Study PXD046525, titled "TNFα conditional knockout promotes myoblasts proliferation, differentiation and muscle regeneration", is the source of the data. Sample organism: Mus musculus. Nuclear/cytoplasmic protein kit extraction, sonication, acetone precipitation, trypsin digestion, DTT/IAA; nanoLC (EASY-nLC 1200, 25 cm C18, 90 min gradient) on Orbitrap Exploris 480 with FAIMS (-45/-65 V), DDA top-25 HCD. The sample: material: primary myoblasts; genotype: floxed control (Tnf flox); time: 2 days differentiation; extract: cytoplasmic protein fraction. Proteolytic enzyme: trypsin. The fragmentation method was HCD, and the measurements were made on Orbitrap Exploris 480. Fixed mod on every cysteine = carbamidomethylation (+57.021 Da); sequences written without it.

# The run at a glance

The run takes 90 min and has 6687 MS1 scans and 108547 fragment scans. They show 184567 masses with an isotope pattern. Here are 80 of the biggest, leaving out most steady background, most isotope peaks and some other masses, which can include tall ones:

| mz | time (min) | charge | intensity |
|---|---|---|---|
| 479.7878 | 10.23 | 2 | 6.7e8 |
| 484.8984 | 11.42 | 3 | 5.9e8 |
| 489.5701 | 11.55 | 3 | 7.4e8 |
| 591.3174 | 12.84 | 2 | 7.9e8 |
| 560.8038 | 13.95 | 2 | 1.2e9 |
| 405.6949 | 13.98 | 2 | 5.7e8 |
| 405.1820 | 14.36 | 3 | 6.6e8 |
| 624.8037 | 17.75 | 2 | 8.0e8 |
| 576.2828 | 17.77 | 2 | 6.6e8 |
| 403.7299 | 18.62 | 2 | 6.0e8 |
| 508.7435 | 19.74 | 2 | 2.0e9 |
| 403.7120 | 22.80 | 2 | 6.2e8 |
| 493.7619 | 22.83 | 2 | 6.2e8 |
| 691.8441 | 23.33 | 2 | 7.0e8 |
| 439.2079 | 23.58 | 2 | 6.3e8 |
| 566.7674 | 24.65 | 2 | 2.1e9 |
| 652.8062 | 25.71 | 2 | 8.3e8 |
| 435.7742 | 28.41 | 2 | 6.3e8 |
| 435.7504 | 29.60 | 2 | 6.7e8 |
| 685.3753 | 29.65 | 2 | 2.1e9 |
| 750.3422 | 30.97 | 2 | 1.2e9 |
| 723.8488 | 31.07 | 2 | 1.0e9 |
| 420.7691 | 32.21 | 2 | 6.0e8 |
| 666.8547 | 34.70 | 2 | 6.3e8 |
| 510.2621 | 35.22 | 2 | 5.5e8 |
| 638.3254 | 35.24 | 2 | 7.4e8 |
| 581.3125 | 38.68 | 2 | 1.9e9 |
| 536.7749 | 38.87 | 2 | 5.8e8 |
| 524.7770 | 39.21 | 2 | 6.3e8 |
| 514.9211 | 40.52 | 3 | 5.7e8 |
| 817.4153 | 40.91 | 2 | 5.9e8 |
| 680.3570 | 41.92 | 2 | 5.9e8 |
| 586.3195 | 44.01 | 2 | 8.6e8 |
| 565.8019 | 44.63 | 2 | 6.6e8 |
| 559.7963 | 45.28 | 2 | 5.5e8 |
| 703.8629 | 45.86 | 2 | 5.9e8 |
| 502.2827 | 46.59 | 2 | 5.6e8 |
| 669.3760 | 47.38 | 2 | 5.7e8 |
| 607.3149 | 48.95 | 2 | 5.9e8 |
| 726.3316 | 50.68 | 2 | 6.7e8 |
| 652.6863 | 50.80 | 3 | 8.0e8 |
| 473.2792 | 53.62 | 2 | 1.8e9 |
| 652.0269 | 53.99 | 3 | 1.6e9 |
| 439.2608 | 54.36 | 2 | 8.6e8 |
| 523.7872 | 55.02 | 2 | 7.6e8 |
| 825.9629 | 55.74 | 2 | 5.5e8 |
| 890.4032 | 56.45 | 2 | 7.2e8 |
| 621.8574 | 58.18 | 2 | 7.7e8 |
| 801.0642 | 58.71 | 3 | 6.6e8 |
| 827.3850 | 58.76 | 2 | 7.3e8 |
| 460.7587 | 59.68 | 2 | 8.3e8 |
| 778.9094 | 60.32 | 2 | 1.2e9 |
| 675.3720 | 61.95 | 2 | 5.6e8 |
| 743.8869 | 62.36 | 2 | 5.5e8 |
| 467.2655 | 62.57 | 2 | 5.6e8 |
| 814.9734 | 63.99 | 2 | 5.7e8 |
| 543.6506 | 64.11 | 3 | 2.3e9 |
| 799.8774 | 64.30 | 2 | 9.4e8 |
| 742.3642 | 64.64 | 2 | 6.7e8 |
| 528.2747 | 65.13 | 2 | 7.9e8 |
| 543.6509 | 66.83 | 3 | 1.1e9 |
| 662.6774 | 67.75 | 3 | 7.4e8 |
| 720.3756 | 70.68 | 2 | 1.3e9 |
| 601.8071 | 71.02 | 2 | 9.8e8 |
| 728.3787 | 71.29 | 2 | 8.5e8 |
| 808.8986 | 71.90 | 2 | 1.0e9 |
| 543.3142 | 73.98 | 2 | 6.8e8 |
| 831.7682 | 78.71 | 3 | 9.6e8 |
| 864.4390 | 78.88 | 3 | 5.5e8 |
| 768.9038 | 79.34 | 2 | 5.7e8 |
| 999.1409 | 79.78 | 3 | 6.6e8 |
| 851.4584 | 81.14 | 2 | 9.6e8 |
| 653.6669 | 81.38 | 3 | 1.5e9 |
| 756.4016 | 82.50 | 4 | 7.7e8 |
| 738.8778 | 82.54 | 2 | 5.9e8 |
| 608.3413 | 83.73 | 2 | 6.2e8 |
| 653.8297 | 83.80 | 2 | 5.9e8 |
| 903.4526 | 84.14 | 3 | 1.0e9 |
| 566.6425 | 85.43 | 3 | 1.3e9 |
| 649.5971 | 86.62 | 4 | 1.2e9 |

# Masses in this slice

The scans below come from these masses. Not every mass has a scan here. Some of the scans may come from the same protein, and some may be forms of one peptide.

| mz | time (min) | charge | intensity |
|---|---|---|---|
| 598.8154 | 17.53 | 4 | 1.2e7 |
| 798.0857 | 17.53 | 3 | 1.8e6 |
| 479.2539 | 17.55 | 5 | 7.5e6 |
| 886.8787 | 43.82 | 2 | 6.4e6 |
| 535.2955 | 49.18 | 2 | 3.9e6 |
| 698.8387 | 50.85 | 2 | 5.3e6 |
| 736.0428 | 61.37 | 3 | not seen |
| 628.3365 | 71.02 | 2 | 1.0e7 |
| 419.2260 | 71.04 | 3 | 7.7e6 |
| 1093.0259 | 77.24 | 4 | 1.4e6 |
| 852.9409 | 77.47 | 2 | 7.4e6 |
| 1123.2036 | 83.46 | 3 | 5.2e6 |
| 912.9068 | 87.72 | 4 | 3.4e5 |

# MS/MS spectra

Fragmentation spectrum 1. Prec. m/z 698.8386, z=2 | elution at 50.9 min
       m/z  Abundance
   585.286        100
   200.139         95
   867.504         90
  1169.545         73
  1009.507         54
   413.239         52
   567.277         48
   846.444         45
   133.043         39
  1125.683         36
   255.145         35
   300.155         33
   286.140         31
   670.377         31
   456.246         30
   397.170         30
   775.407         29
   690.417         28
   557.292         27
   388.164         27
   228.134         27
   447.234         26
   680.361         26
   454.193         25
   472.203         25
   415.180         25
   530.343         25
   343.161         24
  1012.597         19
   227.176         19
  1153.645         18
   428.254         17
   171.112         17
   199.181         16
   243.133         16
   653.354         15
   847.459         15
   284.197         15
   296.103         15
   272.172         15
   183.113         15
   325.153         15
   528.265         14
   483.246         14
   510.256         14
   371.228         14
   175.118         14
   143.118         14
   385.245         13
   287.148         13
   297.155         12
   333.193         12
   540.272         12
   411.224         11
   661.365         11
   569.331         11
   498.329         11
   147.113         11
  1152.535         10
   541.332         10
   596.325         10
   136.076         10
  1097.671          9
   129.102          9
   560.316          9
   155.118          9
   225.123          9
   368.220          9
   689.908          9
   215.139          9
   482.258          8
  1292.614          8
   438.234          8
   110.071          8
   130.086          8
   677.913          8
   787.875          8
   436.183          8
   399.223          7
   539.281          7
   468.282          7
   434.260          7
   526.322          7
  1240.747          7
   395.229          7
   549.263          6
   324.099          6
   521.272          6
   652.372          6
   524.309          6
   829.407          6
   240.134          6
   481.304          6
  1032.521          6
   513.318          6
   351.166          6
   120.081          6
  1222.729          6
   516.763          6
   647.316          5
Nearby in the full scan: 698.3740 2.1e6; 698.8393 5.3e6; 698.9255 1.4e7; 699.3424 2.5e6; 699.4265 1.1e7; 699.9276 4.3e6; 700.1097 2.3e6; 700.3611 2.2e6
Matched peaks: [(147.113, "y(1)"), (333.193, "y(2)"), (447.234, "y(3)"), (560.316, "y(4)"), (661.365, "y(5)"), (775.407, "y(6)"), (846.444, "y(7)"), (1009.507, "y(8)"), (1169.545, "y(9)"), (228.134, "b(2)"), (388.164, "b(3)"), (129.102, "y(1)-H2O"), (130.086, "y(1)-NH3"), (200.139, "a(2)"), (133.043, "C(cam) immonium"), (136.076, "Y immonium")]
Peptide call: NLCYANTINWK [99%]
Likely interfering peptide: ILFRPVASQLPR [z=2] - y(1) 175.118, b(2) 227.176, y(2) 272.172, b(4) 530.343, y(8) 867.504, b(9) 1012.597, b(10) 1125.683, b(11) 1222.729

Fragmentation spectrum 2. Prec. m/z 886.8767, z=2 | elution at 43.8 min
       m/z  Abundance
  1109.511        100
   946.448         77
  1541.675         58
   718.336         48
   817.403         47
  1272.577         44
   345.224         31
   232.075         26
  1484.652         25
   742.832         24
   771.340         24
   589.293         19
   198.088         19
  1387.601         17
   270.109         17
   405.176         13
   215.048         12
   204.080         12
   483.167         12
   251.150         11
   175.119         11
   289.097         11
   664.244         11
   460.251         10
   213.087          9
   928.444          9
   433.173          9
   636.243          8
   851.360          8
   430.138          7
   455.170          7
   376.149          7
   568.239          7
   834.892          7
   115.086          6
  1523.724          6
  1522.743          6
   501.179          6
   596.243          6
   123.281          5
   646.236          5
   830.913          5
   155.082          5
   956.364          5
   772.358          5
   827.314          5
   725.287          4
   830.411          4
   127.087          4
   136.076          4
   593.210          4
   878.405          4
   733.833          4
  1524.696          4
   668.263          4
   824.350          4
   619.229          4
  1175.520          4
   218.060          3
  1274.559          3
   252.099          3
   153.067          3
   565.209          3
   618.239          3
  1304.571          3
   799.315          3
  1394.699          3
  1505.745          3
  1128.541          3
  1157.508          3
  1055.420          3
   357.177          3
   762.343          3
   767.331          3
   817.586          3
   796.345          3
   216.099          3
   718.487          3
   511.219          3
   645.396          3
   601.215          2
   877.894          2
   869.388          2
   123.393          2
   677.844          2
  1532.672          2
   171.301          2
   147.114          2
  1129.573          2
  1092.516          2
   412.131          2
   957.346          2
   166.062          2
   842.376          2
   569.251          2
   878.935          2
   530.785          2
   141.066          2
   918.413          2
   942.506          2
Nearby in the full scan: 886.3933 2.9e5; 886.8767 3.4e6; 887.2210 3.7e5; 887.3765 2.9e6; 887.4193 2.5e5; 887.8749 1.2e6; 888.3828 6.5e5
Matched peaks: [(175.119, "y(1)"), (345.224, "y(3)"), (460.251, "y(4)"), (589.293, "y(5)"), (718.336, "y(6)"), (817.403, "y(7)"), (946.448, "y(8)"), (1109.511, "y(9)"), (1272.577, "y(10)"), (1387.601, "y(11)"), (1484.652, "y(12)"), (742.832, "y(12)²⁺"), (1541.675, "y(13)"), (771.340, "y(13)²⁺"), (851.360, "y(14)²⁺"), (232.075, "b(2)"), (289.097, "b(3)"), (501.179, "b(5)"), (664.244, "b(6)"), (1055.420, "b(9)"), (928.444, "y(8)-H2O"), (733.833, "y(12)-H2O²⁺"), (762.343, "y(13)-H2O²⁺"), (483.167, "b(5)-H2O"), (646.236, "b(6)-H2O"), (204.080, "a(2)"), (636.243, "a(6)"), (127.087, "internal GP-CO"), (155.082, "internal GP"), (213.087, "internal PD"), (218.060, "internal CG"), (270.109, "internal GPD"), (376.149, "internal PDY"), (430.138, "internal CGPD"), (433.173, "internal GPDY"), (136.076, "Y immonium")]
Peptide call: ACGPDYYEVEEDGIR [99%]

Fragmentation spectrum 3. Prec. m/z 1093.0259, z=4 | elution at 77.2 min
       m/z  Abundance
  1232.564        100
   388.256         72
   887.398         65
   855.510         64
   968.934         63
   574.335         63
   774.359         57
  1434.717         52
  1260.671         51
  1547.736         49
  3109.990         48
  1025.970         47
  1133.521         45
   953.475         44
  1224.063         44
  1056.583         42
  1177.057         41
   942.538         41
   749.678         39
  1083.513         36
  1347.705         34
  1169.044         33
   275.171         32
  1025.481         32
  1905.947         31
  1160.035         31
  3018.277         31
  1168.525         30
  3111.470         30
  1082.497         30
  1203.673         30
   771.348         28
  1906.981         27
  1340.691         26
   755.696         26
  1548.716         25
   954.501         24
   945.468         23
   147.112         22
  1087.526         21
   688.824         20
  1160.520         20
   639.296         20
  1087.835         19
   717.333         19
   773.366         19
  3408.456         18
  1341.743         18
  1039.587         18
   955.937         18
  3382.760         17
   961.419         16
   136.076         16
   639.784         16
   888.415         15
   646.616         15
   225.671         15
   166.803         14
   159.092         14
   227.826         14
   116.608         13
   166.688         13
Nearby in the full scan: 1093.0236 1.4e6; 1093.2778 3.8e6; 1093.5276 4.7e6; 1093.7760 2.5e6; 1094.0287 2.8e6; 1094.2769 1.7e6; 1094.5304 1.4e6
Matched peaks: [(147.112, "y(1)"), (275.171, "y(2)"), (388.256, "y(3)"), (574.335, "y(4)"), (855.510, "y(7)"), (942.538, "y(8)"), (1056.583, "y(9)"), (1203.673, "y(10)"), (1260.671, "y(11)"), (1347.705, "y(12)"), (1434.717, "y(13)"), (1905.947, "y(17)"), (953.475, "y(17)²⁺"), (771.348, "b(6)"), (639.296, "b(11)²⁺"), (688.824, "b(12)²⁺"), (717.333, "b(13)²⁺"), (774.359, "b(14)²⁺"), (887.398, "b(16)²⁺"), (968.934, "b(17)²⁺"), (1025.481, "b(18)²⁺"), (1082.497, "b(19)²⁺"), (755.696, "b(20)³⁺"), (1168.525, "b(21)²⁺"), (1232.564, "b(22)²⁺"), (1160.035, "b(21)-NH3²⁺"), (1224.063, "b(22)-NH3²⁺"), (136.076, "Y immonium"), (159.092, "W immonium")]
Peptide call: DLHYQNPHSNAVGNPEYLNTAQPTCLSSGFNSPALWIQK [99%]

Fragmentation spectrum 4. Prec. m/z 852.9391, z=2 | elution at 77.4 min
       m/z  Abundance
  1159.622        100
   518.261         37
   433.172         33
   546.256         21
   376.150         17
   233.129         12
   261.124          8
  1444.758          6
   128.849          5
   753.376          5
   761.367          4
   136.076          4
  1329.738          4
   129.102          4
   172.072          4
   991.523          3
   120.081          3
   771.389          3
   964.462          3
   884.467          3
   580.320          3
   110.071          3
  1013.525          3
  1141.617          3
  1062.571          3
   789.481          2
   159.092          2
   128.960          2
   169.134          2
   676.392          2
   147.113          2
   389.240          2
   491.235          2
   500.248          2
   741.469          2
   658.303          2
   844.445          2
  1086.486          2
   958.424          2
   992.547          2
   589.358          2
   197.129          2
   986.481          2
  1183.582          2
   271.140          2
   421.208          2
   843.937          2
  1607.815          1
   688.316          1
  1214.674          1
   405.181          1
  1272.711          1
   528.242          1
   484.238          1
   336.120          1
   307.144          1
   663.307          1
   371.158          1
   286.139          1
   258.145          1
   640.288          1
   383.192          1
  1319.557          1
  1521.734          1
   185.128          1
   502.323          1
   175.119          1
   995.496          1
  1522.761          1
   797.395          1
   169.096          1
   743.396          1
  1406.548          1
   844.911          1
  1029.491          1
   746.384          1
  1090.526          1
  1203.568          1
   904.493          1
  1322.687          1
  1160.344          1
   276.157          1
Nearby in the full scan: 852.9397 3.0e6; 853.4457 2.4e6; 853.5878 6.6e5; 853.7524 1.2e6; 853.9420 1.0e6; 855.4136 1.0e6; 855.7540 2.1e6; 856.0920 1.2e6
Matched peaks: [(147.113, "y(1)"), (276.157, "y(2)"), (389.240, "y(3)"), (502.323, "y(4)"), (589.358, "y(5)"), (676.392, "y(6)"), (789.481, "y(7)"), (904.493, "y(8)"), (991.523, "y(9)"), (1062.571, "y(10)"), (1159.622, "y(11)"), (580.320, "y(11)²⁺"), (1272.711, "y(12)"), (1329.738, "y(13)"), (1444.758, "y(14)"), (1607.815, "y(15)"), (261.124, "b(2)"), (376.150, "b(3)"), (433.172, "b(4)"), (546.256, "b(5)"), (1029.491, "b(10)"), (1203.568, "b(12)"), (129.102, "y(1)-H2O"), (258.145, "y(2)-H2O"), (1141.617, "y(11)-H2O"), (528.242, "b(5)-H2O"), (233.129, "a(2)"), (405.181, "a(4)"), (518.261, "a(5)"), (843.937, "prec-H2O²⁺"), (169.096, "internal PA"), (286.139, "internal DGI"), (336.120, "internal YDG"), (371.158, "internal PASD"), (383.192, "internal DGIP"), (484.238, "internal PASDI"), (136.076, "Y immonium"), (844.445, "prec-H2O²⁺ 13C")]
Peptide call: PYDGIPASDISSILEK [99%]

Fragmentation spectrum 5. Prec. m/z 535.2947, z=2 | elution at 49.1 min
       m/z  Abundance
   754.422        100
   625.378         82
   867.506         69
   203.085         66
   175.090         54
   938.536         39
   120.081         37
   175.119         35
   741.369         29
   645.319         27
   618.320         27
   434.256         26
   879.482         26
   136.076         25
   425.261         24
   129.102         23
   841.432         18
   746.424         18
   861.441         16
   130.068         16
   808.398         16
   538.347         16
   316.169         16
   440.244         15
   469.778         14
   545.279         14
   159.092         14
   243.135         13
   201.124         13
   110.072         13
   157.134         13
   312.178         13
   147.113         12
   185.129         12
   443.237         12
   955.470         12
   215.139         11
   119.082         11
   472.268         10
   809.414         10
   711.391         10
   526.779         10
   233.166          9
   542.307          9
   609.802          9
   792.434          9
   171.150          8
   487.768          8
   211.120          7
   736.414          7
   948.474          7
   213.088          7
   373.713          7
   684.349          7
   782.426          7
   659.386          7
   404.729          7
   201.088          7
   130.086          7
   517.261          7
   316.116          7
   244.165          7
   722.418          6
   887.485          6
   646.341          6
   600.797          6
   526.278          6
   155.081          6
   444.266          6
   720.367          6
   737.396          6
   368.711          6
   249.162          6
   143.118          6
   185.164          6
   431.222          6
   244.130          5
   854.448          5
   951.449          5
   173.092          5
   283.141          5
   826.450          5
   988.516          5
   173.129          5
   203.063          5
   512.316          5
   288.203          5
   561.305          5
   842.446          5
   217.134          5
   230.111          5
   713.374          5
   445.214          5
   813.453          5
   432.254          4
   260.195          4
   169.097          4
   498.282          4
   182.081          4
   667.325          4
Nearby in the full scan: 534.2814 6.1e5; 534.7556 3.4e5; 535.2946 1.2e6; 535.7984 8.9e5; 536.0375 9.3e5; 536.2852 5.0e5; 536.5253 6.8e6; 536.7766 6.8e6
Matched peaks: [(175.119, "y(1)"), (312.178, "y(2)"), (425.261, "y(3)"), (538.347, "y(4)"), (625.378, "y(5)"), (754.422, "y(6)"), (867.506, "y(7)"), (434.256, "y(7)²⁺"), (938.536, "y(8)"), (469.778, "y(8)²⁺"), (203.085, "b(2)"), (316.169, "b(3)"), (445.214, "b(4)"), (736.414, "y(6)-H2O"), (737.396, "y(6)-NH3"), (368.711, "y(6)-H2O²⁺"), (175.090, "a(2)"), (526.779, "prec-NH3²⁺"), (157.134, "internal AL-CO"), (173.129, "internal SI-CO"), (185.129, "internal AL"), (201.124, "internal SI"), (215.139, "internal LE-CO"), (243.135, "internal LE"), (110.072, "H immonium")]
Peptide call: MALESILHR [99%]

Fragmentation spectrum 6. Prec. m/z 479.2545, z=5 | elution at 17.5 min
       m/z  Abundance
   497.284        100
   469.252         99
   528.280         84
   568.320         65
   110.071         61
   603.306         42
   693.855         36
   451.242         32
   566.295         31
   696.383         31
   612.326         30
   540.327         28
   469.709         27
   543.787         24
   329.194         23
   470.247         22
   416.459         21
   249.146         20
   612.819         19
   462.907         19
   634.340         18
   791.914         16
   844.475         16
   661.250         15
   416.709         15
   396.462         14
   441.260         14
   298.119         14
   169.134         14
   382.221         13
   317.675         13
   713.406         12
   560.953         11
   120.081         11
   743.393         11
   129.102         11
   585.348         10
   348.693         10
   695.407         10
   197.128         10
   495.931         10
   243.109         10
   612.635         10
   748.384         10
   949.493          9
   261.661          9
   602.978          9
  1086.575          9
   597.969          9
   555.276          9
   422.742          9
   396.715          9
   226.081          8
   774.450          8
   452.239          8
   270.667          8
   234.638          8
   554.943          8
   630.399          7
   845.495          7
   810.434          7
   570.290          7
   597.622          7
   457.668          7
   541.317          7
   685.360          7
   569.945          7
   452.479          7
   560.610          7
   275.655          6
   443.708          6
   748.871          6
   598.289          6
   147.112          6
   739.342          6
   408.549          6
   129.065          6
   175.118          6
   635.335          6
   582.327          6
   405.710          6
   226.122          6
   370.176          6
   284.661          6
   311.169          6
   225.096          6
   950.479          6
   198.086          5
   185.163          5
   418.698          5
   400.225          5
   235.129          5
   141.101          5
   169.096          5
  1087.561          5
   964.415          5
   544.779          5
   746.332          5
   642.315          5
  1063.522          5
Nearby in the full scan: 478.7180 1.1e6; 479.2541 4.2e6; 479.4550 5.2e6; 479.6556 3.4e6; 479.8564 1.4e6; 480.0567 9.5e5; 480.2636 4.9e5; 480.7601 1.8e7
Matched peaks: [(175.118, "y(1)"), (329.194, "y(3)"), (400.225, "y(4)"), (497.284, "y(5)"), (249.146, "y(5)²⁺"), (634.340, "y(6)"), (317.675, "y(6)²⁺"), (844.475, "y(8)"), (422.742, "y(8)²⁺"), (1086.575, "y(10)"), (543.787, "y(10)²⁺"), (612.326, "y(11)²⁺"), (408.549, "y(11)³⁺"), (693.855, "y(12)²⁺"), (462.907, "y(12)³⁺"), (743.393, "y(13)²⁺"), (495.931, "y(13)³⁺"), (791.914, "y(14)²⁺"), (528.280, "y(14)³⁺"), (566.295, "y(15)³⁺"), (382.221, "b(4)"), (469.252, "b(5)"), (235.129, "b(5)²⁺"), (568.320, "b(6)"), (284.661, "b(6)²⁺"), (696.383, "b(7)"), (348.693, "b(7)²⁺"), (810.434, "b(8)"), (405.710, "b(8)²⁺"), (451.242, "b(5)-H2O"), (226.122, "b(5)-H2O²⁺"), (275.655, "b(6)-H2O²⁺"), (396.715, "b(8)-H2O²⁺"), (441.260, "a(5)"), (540.327, "a(6)"), (129.065, "internal AG"), (141.101, "internal PA-CO"), (169.096, "internal PA"), (169.134, "internal PV-CO"), (197.128, "internal PV"), (243.109, "internal QN"), (311.169, "internal NPV"), (110.071, "H immonium")]
Peptide call: RPAGSVQNPVYHNQPLHPAPGR [99%]

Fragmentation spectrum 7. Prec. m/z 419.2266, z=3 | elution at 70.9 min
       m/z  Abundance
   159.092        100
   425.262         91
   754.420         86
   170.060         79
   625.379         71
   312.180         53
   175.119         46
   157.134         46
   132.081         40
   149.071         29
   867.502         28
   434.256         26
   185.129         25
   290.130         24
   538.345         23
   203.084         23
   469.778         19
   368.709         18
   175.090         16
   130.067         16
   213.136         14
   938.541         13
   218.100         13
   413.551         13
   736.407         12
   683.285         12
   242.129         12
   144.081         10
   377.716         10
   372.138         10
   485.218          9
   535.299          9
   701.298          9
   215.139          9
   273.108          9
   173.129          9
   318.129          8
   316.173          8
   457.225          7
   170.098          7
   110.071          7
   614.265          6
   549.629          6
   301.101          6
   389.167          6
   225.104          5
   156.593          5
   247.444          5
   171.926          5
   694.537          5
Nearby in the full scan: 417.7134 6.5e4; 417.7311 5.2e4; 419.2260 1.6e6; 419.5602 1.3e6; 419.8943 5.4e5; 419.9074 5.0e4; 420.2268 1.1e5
Relative to scan 5, the neutral mass is about 186.08 Da heavier. Shared peaks include that scan's y(3), y(4), y(5), y(6), y(7), y(7)²⁺, y(8) and y(8)²⁺. Shifted by that mass: that scan's b(2) to 389.167 (b(3) here).
Matched peaks: [(175.119, "y(1)"), (312.180, "y(2)"), (156.593, "y(2)²⁺"), (425.262, "y(3)"), (213.136, "y(3)²⁺"), (538.345, "y(4)"), (625.379, "y(5)"), (754.420, "y(6)"), (377.716, "y(6)²⁺"), (867.502, "y(7)"), (434.256, "y(7)²⁺"), (938.541, "y(8)"), (469.778, "y(8)²⁺"), (535.299, "y(9)²⁺"), (318.129, "b(2)"), (389.167, "b(3)"), (736.407, "y(6)-H2O"), (368.709, "y(6)-H2O²⁺"), (290.130, "a(2)"), (413.551, "prec-NH3³⁺"), (157.134, "internal AL-CO"), (175.090, "internal MA-CO"), (185.129, "internal AL"), (203.084, "internal MA"), (110.071, "H immonium"), (159.092, "W immonium")]
Peptide call: WMALESILHR [99%]

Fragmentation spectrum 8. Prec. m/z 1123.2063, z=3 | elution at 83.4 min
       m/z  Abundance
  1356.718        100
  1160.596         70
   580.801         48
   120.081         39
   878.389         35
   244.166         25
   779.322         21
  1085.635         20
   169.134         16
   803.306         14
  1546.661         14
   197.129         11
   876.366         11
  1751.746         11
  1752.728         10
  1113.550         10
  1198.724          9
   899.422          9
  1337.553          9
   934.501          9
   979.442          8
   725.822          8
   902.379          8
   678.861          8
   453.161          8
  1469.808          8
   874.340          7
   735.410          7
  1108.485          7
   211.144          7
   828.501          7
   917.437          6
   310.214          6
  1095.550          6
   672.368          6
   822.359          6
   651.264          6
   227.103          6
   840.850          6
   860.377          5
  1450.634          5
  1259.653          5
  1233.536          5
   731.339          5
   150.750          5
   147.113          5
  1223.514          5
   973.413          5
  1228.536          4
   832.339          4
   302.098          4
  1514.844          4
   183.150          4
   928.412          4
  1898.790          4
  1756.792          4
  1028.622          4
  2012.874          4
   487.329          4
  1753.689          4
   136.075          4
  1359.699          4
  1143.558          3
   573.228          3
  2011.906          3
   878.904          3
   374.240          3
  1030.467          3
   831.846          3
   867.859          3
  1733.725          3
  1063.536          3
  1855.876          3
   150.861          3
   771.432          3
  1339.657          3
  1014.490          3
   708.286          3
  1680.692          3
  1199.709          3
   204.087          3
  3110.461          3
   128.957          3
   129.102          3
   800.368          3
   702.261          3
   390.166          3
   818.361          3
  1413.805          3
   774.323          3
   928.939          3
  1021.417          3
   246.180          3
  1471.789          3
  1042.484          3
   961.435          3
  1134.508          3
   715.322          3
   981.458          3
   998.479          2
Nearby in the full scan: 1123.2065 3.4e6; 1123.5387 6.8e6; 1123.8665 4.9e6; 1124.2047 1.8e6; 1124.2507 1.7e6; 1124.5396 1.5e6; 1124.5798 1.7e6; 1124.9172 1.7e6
Matched peaks: [(147.113, "y(1)"), (244.166, "y(2)"), (672.368, "y(6)"), (771.432, "y(7)"), (934.501, "y(8)"), (1063.536, "y(9)"), (1160.596, "y(10)"), (580.801, "y(10)²⁺"), (1259.653, "y(11)"), (1356.718, "y(12)"), (678.861, "y(12)²⁺"), (1469.808, "y(13)"), (735.410, "y(13)²⁺"), (453.161, "b(4)"), (651.264, "b(6)"), (708.286, "b(7)"), (779.322, "b(8)"), (878.389, "b(9)"), (979.442, "b(10)"), (1108.485, "b(11)"), (1223.514, "b(12)"), (1337.553, "b(13)"), (1450.634, "b(14)"), (1680.692, "b(16)"), (1751.746, "b(17)"), (1898.790, "b(18)"), (2011.906, "b(19)"), (129.102, "y(1)-H2O"), (1143.558, "y(10)-NH3"), (860.377, "b(9)-H2O"), (961.435, "b(10)-H2O"), (1733.725, "b(17)-H2O"), (169.134, "internal PV-CO"), (183.150, "internal LP-CO"), (197.129, "internal PV"), (211.144, "internal LP"), (227.103, "internal PE"), (302.098, "internal DDA"), (310.214, "internal LPV"), (390.166, "internal PEY"), (731.339, "internal PEYVNQ"), (120.081, "F immonium"), (136.075, "Y immonium")]
Peptide call: YSSDPTGAVTEDNIDDAFLPVPEYVNQSVPK [99%]

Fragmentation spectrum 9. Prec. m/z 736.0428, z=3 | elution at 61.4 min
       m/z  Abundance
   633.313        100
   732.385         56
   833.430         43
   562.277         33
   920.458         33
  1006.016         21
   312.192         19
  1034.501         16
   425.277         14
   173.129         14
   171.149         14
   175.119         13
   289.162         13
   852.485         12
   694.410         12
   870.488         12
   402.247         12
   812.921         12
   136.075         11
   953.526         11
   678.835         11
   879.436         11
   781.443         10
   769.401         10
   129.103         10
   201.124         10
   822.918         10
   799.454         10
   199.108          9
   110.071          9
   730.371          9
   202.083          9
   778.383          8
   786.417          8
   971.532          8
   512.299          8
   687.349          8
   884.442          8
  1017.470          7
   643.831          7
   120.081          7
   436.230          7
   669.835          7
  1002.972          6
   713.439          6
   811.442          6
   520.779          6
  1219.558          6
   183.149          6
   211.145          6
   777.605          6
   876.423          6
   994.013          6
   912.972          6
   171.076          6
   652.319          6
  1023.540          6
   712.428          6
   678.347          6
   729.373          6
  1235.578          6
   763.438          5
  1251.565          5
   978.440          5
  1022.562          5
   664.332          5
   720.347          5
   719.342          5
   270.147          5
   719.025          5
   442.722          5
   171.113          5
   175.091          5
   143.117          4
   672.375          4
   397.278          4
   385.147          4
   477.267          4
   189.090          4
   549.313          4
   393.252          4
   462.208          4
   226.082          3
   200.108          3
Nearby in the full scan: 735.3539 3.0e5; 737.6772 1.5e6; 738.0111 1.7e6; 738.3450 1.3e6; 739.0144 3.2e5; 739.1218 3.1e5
Matched peaks: [(175.119, "y(1)"), (289.162, "y(2)"), (402.247, "y(3)"), (562.277, "y(4)"), (633.313, "y(5)"), (732.385, "y(6)"), (833.430, "y(7)"), (920.458, "y(8)"), (1034.501, "y(9)"), (1235.578, "y(11)"), (199.108, "b(2)"), (312.192, "b(3)"), (425.277, "b(4)"), (512.299, "b(5)"), (712.428, "b(7)"), (799.454, "b(8)"), (870.488, "b(9)"), (971.532, "b(10)"), (1017.470, "y(9)-NH3"), (694.410, "b(7)-H2O"), (781.443, "b(8)-H2O"), (852.485, "b(9)-H2O"), (953.526, "b(10)-H2O"), (171.113, "a(2)"), (397.278, "a(4)"), (730.371, "prec-NH3³⁺"), (173.129, "internal LS-CO"), (183.149, "internal PL-CO"), (201.124, "internal LS"), (202.083, "internal SN"), (211.145, "internal PL")]
Peptide call: TPLLSSLSATSNNSTVACINR [99%]

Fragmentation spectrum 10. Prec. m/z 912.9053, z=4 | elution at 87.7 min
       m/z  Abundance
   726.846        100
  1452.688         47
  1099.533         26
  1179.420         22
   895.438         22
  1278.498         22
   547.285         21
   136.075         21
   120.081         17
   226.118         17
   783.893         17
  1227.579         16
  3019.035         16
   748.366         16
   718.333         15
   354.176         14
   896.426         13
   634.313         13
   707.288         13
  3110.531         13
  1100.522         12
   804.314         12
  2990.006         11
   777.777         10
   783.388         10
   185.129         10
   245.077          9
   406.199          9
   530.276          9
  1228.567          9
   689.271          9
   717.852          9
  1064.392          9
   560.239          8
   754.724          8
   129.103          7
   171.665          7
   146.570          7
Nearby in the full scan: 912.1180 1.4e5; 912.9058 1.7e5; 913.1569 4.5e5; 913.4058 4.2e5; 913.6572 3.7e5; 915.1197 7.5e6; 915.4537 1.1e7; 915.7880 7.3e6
Matched peaks: [(547.285, "y(5)"), (634.313, "y(6)"), (748.366, "y(7)"), (895.438, "y(8)"), (1099.533, "y(10)"), (1227.579, "y(11)"), (1452.688, "y(13)"), (726.846, "y(13)²⁺"), (783.388, "y(14)²⁺"), (185.129, "b(2)"), (560.239, "b(5)"), (689.271, "b(6)"), (804.314, "b(7)"), (1064.392, "b(9)"), (1179.420, "b(10)"), (1278.498, "b(11)"), (717.852, "y(13)-H2O²⁺"), (718.333, "y(13)-NH3²⁺"), (226.118, "internal PQ"), (245.077, "internal DE"), (354.176, "internal PQQ"), (406.199, "internal EYL"), (120.081, "F immonium"), (136.075, "Y immonium"), (783.893, "y(14)²⁺ 13C")]
Peptide call: ALMDEEDMEDVVDADEYLIPQQGFFNSPSTSR [90%]

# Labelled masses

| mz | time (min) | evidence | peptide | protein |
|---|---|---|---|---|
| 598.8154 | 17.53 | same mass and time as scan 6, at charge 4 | RPAGSVQNPVYHNQPLHPAPGR | Egfr |
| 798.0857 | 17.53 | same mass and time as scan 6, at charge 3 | RPAGSVQNPVYHNQPLHPAPGR | Egfr |
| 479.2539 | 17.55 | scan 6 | RPAGSVQNPVYHNQPLHPAPGR | Egfr |
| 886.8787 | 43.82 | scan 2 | ACGPDYYEVEEDGIR | Egfr |
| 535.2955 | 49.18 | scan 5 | MALESILHR | Egfr |
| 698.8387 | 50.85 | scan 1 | NLCYANTINWK | Egfr |
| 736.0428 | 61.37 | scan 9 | TPLLSSLSATSNNSTVACINR | Egfr |
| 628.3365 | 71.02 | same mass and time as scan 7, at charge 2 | WMALESILHR | Egfr |
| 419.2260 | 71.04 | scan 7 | WMALESILHR | Egfr |
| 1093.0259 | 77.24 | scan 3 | DLHYQNPHSNAVGNPEYLNTAQPTCLSSGFNSPALWIQK | Egfr |
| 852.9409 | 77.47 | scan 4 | PYDGIPASDISSILEK | Egfr |
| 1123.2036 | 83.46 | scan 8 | YSSDPTGAVTEDNIDDAFLPVPEYVNQSVPK | Egfr |
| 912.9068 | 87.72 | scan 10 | ALMDEEDMEDVVDADEYLIPQQGFFNSPSTSR | Egfr |

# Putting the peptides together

- Scans 1, 2, 3, 4, 5, 6, 7, 8, 9 and 10: 10 peptides of Epidermal growth factor receptor (Egfr, Q01279). These scans cover residues 310-324, 468-478, 882-891, 916-931, 1002-1054 and 1069-1160 of its 1210 residues.